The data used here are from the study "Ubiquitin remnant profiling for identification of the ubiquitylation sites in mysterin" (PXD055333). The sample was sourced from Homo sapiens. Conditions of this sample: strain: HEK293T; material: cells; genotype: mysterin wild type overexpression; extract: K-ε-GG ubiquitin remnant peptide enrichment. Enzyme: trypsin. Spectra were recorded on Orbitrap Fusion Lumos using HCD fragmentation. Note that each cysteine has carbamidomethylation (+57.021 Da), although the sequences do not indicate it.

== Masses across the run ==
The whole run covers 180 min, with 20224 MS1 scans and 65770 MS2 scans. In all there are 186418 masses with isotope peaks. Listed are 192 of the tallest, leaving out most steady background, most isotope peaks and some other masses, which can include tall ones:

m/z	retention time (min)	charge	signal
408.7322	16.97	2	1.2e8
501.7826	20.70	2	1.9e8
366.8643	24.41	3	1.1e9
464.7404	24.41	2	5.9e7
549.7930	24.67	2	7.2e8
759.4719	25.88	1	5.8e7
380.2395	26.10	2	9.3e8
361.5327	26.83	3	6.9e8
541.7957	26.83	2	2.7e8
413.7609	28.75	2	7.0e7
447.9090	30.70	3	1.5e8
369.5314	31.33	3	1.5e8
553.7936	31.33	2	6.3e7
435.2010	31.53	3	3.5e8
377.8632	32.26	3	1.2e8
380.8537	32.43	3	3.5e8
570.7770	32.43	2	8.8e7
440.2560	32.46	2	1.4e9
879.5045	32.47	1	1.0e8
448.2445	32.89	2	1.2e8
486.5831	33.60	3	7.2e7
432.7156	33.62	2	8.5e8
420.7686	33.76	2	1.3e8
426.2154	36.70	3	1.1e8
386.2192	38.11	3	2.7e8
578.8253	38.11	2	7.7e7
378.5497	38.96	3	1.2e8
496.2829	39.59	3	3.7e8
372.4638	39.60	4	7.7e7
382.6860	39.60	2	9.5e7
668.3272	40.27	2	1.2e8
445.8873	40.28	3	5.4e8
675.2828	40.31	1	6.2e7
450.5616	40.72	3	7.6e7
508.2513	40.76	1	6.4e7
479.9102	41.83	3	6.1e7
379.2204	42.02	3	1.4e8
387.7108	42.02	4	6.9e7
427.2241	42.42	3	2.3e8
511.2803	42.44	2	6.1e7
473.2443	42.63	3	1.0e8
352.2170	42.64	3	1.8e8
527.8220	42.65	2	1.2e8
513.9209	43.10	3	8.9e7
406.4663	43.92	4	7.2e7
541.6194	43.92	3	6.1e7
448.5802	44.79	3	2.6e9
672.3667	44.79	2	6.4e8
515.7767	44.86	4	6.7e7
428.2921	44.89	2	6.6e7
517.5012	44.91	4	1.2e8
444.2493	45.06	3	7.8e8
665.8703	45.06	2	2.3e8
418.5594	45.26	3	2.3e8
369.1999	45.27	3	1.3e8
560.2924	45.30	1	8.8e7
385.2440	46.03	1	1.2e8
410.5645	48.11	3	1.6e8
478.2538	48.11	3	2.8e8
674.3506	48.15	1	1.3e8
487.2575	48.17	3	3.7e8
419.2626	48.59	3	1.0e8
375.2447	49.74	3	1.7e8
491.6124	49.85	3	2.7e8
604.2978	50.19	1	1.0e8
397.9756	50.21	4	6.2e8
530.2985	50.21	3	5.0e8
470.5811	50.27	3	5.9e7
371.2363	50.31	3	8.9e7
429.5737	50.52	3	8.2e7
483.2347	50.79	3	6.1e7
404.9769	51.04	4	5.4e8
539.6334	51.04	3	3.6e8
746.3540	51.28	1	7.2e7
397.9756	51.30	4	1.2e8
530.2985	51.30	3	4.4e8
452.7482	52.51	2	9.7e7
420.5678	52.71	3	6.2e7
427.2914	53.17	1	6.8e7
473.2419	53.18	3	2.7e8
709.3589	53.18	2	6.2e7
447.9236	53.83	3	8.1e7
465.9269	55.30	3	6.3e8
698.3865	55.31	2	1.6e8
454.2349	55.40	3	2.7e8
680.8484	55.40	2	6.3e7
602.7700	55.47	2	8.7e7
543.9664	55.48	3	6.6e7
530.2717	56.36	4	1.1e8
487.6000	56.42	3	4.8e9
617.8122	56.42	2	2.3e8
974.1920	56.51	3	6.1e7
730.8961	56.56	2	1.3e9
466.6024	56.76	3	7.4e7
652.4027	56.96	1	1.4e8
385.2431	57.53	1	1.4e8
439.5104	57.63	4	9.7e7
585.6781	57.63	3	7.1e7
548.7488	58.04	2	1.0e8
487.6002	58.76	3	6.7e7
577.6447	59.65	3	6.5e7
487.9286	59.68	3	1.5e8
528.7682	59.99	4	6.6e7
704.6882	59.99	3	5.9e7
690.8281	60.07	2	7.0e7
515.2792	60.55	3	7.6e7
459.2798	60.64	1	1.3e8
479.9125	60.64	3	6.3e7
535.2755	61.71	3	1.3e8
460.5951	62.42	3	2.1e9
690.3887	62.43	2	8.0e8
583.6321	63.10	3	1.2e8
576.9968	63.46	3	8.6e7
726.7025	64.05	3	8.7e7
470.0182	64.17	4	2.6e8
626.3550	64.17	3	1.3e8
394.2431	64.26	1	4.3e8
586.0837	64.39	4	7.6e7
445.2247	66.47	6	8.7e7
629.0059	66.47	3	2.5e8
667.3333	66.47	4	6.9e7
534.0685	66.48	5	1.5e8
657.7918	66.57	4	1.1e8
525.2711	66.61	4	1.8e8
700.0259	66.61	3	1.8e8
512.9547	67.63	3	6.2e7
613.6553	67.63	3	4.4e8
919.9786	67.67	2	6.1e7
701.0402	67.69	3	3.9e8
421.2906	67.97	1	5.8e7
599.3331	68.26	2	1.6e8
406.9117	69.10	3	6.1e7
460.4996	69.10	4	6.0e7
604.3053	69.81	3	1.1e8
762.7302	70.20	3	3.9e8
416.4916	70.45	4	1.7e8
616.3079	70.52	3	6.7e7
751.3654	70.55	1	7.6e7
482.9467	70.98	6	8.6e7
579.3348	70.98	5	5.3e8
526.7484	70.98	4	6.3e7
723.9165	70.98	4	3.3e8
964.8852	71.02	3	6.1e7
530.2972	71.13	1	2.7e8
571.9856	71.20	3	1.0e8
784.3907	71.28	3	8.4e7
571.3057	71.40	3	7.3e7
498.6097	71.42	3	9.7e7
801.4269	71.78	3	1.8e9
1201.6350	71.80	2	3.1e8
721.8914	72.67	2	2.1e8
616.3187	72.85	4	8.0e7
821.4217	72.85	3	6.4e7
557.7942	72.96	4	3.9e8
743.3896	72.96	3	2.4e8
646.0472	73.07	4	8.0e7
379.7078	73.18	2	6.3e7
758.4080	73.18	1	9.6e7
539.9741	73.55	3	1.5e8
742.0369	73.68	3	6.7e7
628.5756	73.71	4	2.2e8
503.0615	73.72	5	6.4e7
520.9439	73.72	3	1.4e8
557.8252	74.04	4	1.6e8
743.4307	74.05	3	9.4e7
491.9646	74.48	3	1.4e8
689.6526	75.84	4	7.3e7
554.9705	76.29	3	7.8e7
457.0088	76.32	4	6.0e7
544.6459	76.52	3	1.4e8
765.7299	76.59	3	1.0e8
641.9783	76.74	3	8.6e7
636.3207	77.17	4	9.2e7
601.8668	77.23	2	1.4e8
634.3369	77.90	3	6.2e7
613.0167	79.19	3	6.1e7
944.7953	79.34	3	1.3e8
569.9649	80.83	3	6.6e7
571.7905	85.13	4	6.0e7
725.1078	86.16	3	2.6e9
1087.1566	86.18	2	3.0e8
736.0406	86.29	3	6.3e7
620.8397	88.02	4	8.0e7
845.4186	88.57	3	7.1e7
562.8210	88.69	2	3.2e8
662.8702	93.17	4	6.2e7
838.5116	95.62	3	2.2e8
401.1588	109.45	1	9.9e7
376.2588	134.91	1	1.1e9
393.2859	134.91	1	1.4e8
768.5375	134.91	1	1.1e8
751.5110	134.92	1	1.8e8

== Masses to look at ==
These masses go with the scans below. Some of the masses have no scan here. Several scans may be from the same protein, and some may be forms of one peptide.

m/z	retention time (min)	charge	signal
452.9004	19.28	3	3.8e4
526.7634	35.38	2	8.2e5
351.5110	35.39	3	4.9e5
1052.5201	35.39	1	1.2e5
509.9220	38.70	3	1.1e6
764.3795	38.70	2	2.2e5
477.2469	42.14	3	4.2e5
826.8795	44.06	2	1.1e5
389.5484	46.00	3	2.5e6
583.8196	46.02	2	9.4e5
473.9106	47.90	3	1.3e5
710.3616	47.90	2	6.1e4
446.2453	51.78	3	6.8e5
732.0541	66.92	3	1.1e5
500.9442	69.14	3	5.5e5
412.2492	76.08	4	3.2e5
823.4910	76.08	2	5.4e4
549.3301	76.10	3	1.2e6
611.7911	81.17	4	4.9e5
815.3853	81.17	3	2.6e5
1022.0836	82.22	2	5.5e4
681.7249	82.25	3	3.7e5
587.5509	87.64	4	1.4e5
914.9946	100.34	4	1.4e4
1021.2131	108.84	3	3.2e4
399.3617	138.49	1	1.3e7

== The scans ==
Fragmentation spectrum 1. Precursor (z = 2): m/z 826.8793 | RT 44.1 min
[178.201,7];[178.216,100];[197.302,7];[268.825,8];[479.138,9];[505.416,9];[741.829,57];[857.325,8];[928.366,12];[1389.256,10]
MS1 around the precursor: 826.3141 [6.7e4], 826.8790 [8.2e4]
Ranking:
* AVPTNK(gg)ACFDCGAK (toss-up, 60%)
* another sequence or form (toss-up, 40%)
Peaks accounted for: y12(2+) = 741.829; y7 = 857.325; y8 = 928.366

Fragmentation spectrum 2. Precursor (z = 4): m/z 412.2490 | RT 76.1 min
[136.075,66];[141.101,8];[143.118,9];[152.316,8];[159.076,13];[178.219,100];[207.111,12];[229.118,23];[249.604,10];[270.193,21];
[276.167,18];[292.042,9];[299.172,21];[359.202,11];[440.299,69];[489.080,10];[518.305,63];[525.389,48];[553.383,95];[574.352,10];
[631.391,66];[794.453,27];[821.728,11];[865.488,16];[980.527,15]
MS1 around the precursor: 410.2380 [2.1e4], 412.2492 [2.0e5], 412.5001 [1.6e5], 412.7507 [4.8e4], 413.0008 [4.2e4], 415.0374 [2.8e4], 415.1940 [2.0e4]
Ranking:
* RILGLLDAYLK(gg)TR (near certain, 99%)
Peaks accounted for: immonium Y = 136.075; internal LD = 229.118; b2 = 270.193; y2 = 276.167; b4 = 440.299; y3 = 518.305; a5 = 525.389; b5 = 553.383; y4 = 631.391; y5 = 794.453; y6 = 865.488; y7 = 980.527

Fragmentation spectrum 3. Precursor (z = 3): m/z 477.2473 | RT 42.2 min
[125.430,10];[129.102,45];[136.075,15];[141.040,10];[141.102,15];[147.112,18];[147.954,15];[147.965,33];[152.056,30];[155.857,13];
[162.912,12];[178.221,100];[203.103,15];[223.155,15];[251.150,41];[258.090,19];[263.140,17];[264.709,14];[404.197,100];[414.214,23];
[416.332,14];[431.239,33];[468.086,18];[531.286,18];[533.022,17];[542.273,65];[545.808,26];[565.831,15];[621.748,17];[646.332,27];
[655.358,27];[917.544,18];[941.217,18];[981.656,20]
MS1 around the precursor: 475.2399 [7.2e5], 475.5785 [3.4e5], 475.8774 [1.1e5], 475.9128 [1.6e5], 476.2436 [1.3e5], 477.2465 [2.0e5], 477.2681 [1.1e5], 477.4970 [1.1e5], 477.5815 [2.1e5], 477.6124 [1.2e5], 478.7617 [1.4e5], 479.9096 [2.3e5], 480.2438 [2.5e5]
Ranking:
* HLYQIEK(gg)PCK (near certain, 99%)
Peaks accounted for: y1-H2O = 129.102; immonium Y = 136.075; y1 = 147.112; a2 = 223.155; b2 = 251.150; y3 = 404.197; b3 = 414.214; b4 = 542.273; y4 = 646.332; b5 = 655.358

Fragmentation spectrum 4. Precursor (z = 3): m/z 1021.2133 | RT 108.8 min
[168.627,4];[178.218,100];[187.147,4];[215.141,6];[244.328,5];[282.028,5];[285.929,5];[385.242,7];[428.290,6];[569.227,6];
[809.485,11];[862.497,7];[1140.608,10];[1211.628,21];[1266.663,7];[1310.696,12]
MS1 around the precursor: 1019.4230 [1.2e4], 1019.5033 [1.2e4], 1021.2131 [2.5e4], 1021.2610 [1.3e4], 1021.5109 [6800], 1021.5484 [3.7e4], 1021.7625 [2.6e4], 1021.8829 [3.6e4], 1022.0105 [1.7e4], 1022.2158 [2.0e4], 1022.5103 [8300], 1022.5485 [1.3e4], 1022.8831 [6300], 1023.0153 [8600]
Ranking:
* TIVAINK(gg)DPEAPIFQVADYGIVADLFK (very likely, 90%)
Peaks accounted for: a2 = 187.147; b2 = 215.141; b4 = 385.242; y8 = 862.497; y10 = 1140.608; y11 = 1211.628; b11 = 1266.663; y12 = 1310.696

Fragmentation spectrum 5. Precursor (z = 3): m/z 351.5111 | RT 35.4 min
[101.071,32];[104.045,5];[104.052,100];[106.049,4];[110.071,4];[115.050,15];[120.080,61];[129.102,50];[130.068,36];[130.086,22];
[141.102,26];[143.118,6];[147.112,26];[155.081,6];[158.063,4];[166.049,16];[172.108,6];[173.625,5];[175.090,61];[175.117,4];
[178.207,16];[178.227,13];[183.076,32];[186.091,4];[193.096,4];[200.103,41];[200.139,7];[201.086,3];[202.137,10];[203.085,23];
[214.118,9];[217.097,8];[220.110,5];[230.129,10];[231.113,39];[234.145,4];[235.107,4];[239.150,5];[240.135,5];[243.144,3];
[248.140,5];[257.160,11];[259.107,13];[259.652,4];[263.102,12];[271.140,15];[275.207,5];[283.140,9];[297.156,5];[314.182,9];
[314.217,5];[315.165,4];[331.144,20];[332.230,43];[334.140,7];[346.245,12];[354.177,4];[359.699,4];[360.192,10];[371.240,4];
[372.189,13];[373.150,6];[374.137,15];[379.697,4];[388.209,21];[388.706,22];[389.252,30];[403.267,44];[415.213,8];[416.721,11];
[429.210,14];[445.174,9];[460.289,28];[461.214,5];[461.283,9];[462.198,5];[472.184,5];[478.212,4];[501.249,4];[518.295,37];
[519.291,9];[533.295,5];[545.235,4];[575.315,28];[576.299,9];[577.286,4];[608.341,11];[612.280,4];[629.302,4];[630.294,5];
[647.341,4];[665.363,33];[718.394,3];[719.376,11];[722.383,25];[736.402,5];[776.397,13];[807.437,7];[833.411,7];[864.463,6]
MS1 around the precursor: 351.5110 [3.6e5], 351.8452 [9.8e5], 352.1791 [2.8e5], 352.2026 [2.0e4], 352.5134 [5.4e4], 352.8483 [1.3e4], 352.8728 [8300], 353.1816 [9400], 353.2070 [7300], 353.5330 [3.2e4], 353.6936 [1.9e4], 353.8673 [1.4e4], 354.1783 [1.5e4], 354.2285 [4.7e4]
Ranking:
* MAQFDAK(gg)K (near certain, 99%)
Peaks accounted for: immonium Q = 101.071; immonium M = 104.052; immonium F = 120.080; y1-H2O = 129.102; y1-NH3 = 130.086; y1 = 147.112; a2 = 175.090; b2 = 203.085; b3 = 331.144; internal FDA = 334.140; y2-H2O = 371.240; y2 = 389.252; y6-H2O(2+) = 416.721; internal DAK(gg) = 429.210; y3 = 460.289; internal AQFD = 462.198; b4 = 478.212; y4 = 575.315; y5 = 722.383; y6-NH3 = 833.411

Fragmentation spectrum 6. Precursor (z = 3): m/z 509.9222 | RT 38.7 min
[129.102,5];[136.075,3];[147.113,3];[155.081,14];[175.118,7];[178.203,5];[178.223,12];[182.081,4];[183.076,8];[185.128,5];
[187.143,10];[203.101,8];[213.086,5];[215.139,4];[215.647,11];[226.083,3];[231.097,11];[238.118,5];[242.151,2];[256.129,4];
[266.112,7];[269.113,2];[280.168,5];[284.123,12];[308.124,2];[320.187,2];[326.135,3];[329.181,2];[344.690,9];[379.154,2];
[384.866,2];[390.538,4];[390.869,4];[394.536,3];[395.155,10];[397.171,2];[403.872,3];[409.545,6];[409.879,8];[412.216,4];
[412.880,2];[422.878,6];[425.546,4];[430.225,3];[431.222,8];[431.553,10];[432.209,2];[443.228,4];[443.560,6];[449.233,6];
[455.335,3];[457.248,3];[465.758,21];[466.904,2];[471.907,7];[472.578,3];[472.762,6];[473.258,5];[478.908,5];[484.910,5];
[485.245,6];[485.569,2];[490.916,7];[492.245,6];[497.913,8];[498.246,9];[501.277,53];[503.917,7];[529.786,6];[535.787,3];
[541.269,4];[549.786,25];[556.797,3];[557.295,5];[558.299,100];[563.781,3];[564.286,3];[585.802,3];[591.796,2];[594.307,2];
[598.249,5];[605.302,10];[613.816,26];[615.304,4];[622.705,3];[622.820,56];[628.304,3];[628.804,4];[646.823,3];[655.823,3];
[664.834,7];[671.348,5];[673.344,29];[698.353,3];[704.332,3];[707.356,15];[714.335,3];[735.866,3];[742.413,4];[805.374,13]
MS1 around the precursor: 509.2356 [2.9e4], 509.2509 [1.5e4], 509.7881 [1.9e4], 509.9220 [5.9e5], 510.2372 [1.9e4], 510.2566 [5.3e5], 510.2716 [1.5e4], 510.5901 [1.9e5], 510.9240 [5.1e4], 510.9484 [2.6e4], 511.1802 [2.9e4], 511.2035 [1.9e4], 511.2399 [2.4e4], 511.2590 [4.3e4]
Ranking:
* (pyro)-QATENAK(gg)EEVRR (near certain, 99%)
Peaks accounted for: a2 = 155.081; y1 = 175.118; b2 = 183.076; internal TE-CO = 203.101; internal TE-H2O = 213.086; y3(2+) = 215.647; internal TE = 231.097; a3 = 256.129; b3-H2O = 266.112; y4(2+) = 280.168; b3 = 284.123; y5(2+) = 344.690; b4-H2O = 395.155; y10(3+) = 449.233; y6-NH3(2+) = 457.248; y6(2+) = 465.758; y7(2+) = 501.277; prec-H2O(3+) = 503.917; y8-NH3(2+) = 549.786; y8(2+) = 558.299; b6 = 598.249; y9-H2O(2+) = 613.816; y9(2+) = 622.820; y10-NH3(2+) = 664.834; y5-NH3 = 671.348; y10(2+) = 673.344

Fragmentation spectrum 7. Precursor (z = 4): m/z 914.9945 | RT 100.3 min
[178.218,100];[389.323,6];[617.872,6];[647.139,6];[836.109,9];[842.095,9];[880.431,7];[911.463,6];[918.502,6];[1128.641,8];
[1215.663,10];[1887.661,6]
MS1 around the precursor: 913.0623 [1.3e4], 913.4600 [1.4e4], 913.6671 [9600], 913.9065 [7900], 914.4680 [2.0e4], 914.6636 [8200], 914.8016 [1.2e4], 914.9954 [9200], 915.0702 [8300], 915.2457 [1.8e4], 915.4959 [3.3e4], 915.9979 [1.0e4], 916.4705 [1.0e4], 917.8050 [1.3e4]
Ranking:
* SM(ox)QVVPLDK(gg)QITIIDSPSFIVSPLNSSSALALR (toss-up, 60%)
* another sequence or form (toss-up, 40%)
Peaks accounted for: y9 = 918.502; y11 = 1128.641; y12 = 1215.663

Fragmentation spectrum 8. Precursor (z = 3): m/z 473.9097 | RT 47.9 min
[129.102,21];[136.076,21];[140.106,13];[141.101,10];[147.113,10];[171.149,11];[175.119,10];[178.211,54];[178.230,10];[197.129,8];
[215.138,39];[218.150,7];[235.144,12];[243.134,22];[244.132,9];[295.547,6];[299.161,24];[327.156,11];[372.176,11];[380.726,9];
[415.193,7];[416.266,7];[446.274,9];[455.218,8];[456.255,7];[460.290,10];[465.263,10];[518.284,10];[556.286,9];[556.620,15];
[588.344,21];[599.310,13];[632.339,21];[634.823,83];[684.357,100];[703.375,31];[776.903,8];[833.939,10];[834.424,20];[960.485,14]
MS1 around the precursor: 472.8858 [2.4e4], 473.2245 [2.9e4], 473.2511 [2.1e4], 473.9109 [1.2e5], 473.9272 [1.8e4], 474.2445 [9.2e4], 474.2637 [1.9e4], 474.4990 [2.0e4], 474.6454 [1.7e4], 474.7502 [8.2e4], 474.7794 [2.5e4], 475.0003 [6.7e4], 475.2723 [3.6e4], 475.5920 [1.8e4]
Ranking:
* LEELTMDGAK(gg)AK (near certain, 99%)
Peaks accounted for: y1-H2O = 129.102; y1 = 147.113; a2 = 215.138; y2 = 218.150; b2 = 243.134; b3 = 372.176; y3 = 460.290; y5 = 588.344; y6 = 703.375; y7 = 834.424

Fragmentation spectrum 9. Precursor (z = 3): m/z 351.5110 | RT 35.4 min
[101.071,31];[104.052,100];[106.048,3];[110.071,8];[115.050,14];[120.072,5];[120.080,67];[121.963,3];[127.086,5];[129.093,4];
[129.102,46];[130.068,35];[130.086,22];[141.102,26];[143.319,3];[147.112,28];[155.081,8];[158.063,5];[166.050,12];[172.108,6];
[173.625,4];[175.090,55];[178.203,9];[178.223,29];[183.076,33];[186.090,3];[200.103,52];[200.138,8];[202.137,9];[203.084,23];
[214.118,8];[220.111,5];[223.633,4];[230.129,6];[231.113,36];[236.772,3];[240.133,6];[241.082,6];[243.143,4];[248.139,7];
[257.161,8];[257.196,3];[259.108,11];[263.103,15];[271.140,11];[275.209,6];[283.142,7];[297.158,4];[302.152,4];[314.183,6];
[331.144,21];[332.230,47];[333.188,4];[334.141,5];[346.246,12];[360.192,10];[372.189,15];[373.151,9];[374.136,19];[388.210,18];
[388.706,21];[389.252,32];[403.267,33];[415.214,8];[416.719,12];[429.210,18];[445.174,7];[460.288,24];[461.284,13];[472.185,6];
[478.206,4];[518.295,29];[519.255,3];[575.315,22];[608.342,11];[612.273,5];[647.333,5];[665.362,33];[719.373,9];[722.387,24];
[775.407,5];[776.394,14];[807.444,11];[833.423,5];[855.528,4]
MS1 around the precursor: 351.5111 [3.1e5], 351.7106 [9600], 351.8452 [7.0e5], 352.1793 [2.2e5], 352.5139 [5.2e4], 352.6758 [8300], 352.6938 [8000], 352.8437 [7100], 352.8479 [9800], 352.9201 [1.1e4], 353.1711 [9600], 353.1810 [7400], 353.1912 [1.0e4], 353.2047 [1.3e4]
The same precursor as scan 5 and at about the same time. Recurring here: that scan's b2, b3, b4, y1, y2, y3, y4 and y5.
Ranking:
* MAQFDAK(gg)K (near certain, 99%)
Peaks accounted for: immonium Q = 101.071; immonium M = 104.052; immonium F = 120.080; y1-H2O = 129.102; y1-NH3 = 130.086; y1 = 147.112; a2 = 175.090; b2 = 203.084; b3 = 331.144; internal FDA = 334.141; y2 = 389.252; y6-H2O(2+) = 416.719; internal DAK(gg) = 429.210; y3 = 460.288; b4 = 478.206; y4 = 575.315; y5 = 722.387; y6-NH3 = 833.423

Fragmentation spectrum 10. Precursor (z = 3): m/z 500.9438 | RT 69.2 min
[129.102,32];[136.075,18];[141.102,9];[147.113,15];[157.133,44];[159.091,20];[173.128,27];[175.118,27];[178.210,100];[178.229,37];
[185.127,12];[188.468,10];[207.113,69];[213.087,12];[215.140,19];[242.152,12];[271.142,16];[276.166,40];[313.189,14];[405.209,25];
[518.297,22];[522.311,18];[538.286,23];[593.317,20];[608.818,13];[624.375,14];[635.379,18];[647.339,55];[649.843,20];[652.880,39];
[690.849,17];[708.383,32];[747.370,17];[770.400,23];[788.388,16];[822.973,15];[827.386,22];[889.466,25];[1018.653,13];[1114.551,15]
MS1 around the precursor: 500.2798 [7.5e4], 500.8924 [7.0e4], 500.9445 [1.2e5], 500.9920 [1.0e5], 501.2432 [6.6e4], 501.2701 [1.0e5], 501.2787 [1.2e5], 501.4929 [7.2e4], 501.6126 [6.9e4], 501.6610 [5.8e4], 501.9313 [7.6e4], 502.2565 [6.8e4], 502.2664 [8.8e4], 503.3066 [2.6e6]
Ranking:
* ALQLWK(gg)EIETR (near certain, 99%)
Peaks accounted for: a2 = 157.133; immonium W = 159.091; y1 = 175.118; b2 = 185.127; y2 = 276.166; b3 = 313.189; y3 = 405.209; y4 = 518.297; y7(2+) = 538.286; y5 = 647.339; y9-H2O(2+) = 649.843; y6 = 889.466

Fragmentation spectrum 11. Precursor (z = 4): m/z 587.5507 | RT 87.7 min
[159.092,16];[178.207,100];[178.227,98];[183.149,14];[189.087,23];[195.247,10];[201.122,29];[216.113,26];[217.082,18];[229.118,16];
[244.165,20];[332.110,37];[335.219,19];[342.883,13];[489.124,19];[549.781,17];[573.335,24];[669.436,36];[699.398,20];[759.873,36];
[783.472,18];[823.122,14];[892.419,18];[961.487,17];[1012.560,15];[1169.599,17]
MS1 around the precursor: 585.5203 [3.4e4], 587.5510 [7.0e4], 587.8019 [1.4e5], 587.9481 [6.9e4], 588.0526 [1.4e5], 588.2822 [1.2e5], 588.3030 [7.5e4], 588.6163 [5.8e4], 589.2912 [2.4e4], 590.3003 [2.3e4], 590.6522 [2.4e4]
Ranking:
* SEDISK(gg)FDWLDLDPLSKPK (likely, 75%)
* SEDISKFDWLDLDPLSK(gg)PK (long shot, 15%)
Peaks accounted for (best match): immonium W = 159.092; a2 = 189.087; b2 = 217.082; y2 = 244.165; b3 = 332.110; y6(2+) = 335.219; y6 = 669.436; y9 = 1012.560

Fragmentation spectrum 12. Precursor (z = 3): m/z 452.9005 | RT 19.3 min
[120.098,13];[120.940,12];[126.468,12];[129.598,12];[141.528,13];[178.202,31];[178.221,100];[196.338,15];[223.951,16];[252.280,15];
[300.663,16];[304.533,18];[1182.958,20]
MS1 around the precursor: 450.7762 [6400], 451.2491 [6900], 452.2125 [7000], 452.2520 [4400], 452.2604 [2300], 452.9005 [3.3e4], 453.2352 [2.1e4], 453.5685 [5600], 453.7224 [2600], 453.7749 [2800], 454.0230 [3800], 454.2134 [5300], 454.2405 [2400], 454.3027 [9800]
Ranking:
* EEKQK(gg)PQAER (long shot, 20%)
* EEK(gg)QKPQAER (long shot, 15%)
* another sequence or form (likely, 65%)
Peaks accounted for (best match): y5(2+) = 300.663

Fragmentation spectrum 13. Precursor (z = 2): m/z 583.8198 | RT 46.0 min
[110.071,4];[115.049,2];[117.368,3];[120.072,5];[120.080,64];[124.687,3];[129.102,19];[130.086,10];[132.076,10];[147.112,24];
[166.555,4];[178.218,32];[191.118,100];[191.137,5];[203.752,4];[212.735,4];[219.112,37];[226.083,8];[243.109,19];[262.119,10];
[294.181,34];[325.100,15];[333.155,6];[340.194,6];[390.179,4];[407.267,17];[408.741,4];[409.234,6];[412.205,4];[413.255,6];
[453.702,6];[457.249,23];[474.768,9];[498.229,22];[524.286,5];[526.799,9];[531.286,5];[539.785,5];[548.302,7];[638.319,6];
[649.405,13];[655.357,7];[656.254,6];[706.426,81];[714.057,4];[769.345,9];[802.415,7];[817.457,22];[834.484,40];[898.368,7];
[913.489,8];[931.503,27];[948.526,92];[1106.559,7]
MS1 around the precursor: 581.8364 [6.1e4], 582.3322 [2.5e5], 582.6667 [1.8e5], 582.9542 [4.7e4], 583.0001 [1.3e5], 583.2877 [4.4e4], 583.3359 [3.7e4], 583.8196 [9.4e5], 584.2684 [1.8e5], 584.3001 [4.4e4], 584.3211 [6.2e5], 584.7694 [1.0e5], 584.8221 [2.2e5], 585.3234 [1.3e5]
Ranking:
* AFNQGK(gg)IFK (near certain, 99%)
Peaks accounted for: immonium F = 120.080; y1-H2O = 129.102; y1-NH3 = 130.086; y1 = 147.112; a2 = 191.118; b2 = 219.112; internal NQ = 243.109; internal FN = 262.119; y2 = 294.181; b3 = 333.155; internal FNQ = 390.179; y3 = 407.267; y6-NH3(2+) = 409.234; y7(2+) = 474.768; y8-NH3(2+) = 539.785; y8(2+) = 548.302; y4 = 649.405; y5 = 706.426; y6-NH3 = 817.457; y6 = 834.484; y7-NH3 = 931.503; y7 = 948.526

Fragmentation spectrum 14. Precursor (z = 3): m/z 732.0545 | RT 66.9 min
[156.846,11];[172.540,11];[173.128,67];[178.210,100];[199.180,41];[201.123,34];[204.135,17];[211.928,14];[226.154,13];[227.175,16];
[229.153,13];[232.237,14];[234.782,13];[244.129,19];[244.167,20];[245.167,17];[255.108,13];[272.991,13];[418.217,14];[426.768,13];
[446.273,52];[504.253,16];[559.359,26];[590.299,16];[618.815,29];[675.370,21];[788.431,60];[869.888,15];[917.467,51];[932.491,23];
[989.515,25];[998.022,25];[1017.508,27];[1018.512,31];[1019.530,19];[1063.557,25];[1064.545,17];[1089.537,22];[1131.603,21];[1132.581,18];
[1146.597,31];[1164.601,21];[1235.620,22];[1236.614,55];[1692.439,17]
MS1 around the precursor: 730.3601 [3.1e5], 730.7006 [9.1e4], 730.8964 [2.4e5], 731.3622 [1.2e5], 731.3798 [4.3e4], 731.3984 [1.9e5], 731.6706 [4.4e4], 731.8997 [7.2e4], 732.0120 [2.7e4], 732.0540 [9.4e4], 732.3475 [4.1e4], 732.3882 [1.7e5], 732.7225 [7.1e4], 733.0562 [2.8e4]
Ranking:
* SIIQQHNLETLENDIK(gg)GK (very likely, 90%)
Peaks accounted for: a2 = 173.128; b2 = 201.123; y2 = 204.135; y3 = 446.273; y4 = 559.359; y6 = 788.431; y7 = 917.467; b9 = 1063.557; y9 = 1131.603; b10-H2O = 1146.597; b10 = 1164.601

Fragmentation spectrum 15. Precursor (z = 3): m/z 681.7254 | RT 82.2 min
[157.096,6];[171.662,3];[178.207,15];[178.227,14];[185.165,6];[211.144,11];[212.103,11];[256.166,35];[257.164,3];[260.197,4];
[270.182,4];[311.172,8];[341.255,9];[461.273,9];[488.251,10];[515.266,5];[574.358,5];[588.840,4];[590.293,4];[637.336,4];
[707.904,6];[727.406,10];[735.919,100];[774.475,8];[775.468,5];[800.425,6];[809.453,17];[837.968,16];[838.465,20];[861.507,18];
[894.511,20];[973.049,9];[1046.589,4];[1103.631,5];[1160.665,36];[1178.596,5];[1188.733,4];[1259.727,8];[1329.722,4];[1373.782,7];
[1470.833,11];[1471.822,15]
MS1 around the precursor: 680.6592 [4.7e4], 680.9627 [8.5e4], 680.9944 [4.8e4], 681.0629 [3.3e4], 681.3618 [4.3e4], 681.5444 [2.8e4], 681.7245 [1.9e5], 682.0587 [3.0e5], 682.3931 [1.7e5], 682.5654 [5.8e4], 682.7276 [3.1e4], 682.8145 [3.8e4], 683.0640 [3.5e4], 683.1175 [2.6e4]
Ranking:
* VGVIGFPNVGK(gg)SSIINSLK (near certain, 99%)
Peaks accounted for: b2 = 157.096; internal PN = 212.103; b3 = 256.166; y2 = 260.197; internal GVI = 270.182; internal PNV = 311.172; y4 = 461.273; y5 = 574.358; y13-NH3(2+) = 727.406; y13(2+) = 735.919; y7 = 774.475; y14(2+) = 809.453; y15(2+) = 837.968; y15(2+) iso1 = 838.465; y8 = 861.507; y16(2+) = 894.511; y10 = 1160.665; y11 = 1259.727; y12 = 1373.782; y13 = 1470.833

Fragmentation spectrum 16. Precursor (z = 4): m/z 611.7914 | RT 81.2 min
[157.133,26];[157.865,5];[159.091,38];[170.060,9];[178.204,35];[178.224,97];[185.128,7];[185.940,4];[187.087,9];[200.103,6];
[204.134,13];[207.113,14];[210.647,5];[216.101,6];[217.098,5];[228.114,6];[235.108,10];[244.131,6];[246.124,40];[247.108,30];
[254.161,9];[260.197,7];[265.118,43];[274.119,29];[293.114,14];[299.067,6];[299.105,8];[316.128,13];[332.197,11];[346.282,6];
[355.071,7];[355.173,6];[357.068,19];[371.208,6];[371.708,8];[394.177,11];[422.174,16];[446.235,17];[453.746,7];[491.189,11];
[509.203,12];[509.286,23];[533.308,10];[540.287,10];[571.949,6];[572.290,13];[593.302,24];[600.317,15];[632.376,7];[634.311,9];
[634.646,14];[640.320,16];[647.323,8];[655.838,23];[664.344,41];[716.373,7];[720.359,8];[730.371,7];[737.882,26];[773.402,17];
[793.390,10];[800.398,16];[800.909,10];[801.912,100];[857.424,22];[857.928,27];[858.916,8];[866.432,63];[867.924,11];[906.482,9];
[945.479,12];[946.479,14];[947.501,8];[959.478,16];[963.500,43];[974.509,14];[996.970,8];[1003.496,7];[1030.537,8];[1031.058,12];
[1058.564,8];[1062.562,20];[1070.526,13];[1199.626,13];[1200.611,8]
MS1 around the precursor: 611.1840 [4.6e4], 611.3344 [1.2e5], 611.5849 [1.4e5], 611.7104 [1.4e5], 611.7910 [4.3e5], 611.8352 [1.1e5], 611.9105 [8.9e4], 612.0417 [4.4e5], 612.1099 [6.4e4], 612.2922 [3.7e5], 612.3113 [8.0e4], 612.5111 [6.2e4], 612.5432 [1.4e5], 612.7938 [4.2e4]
Ranking:
* EYFSWEGAFQHVGK(gg)AFNQGK (near certain, 99%)
Peaks accounted for: immonium W = 159.091; y2 = 204.134; internal FS-CO = 207.113; internal FS-H2O = 217.098; internal FS = 235.108; internal SW-CO = 246.124; a2 = 265.118; internal SW = 274.119; b2 = 293.114; internal WE = 316.128; y3 = 332.197; b3-H2O = 422.174; y4 = 446.235; y7(2+) = 453.746; b4-H2O = 509.203; y5 = 593.302; y10(2+) = 600.317; y6-NH3 = 647.323; y11-NH3(2+) = 655.838; y6 = 664.344; y12(2+) = 737.882; y13(2+) = 773.402; y14-NH3(2+) = 793.390; y14(2+) = 801.912; y15-H2O(2+) = 857.424; y15-NH3(2+) = 857.928; y15(2+) = 866.432; y7 = 906.482; y8-NH3 = 946.479; y16(2+) = 959.478; y8 = 963.500; y9 = 1062.562; y10 = 1199.626

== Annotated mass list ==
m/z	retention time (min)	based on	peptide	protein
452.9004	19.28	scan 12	EEKQK(gg)PQAER (only a guess)	EEF1G, if the peptide is right
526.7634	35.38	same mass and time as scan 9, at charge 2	MAQFDAK(gg)K	EEF1G
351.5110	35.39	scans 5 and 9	MAQFDAK(gg)K	EEF1G
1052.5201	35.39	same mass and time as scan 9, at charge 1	MAQFDAK(gg)K	EEF1G
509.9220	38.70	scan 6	(pyro)-QATENAK(gg)EEVRR	EEF1G
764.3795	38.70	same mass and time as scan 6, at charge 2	(pyro)-QATENAK(gg)EEVRR	EEF1G
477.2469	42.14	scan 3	HLYQIEK(gg)PCK	PIK3C2A
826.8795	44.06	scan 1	AVPTNK(gg)ACFDCGAK (uncertain)	ARFGAP2, if the peptide is right
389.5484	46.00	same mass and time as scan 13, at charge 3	AFNQGK(gg)IFK	EEF1G
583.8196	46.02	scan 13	AFNQGK(gg)IFK	EEF1G
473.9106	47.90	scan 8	LEELTMDGAK(gg)AK	NOP56
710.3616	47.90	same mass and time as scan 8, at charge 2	LEELTMDGAK(gg)AK	NOP56
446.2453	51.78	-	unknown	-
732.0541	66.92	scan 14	SIIQQHNLETLENDIK(gg)GK	PIK3C2A
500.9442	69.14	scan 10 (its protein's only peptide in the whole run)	ALQLWK(gg)EIETR	MOCS2 (rests on one peptide)
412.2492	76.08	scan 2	RILGLLDAYLK(gg)TR	EEF1G
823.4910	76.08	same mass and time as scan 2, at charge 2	RILGLLDAYLK(gg)TR	EEF1G
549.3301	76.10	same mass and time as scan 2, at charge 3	RILGLLDAYLK(gg)TR	EEF1G
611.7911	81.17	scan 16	EYFSWEGAFQHVGK(gg)AFNQGK	EEF1G
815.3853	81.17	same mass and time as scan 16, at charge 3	EYFSWEGAFQHVGK(gg)AFNQGK	EEF1G
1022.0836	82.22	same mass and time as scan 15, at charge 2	VGVIGFPNVGK(gg)SSIINSLK	GNL3
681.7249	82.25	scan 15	VGVIGFPNVGK(gg)SSIINSLK	GNL3
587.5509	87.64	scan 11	SEDISK(gg)FDWLDLDPLSKPK (site uncertain)	PIK3C2A
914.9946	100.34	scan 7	SM(ox)QVVPLDK(gg)QITIIDSPSFIVSPLNSSSALALR (uncertain)	GNL3, if the peptide is right
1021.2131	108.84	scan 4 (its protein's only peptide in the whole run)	TIVAINK(gg)DPEAPIFQVADYGIVADLFK	ETFA (rests on one peptide)
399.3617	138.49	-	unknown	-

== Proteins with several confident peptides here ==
- Scans 2, 5, 6, 9, 13 and 16: 5 peptides of Elongation factor 1-gamma (EEF1G, P26641). These scans cover residues 126-149, 213-220 and 415-437 of its 437 residues. Scan 12 may belong here too.
- Scans 3, 11 and 14: 3 peptides of Phosphatidylinositol 4-phosphate 3-kinase C2 domain-containing subunit alpha (PIK3C2A, O00443). These scans cover residues 262-280, 533-542 and 857-874 of its 1686 residues.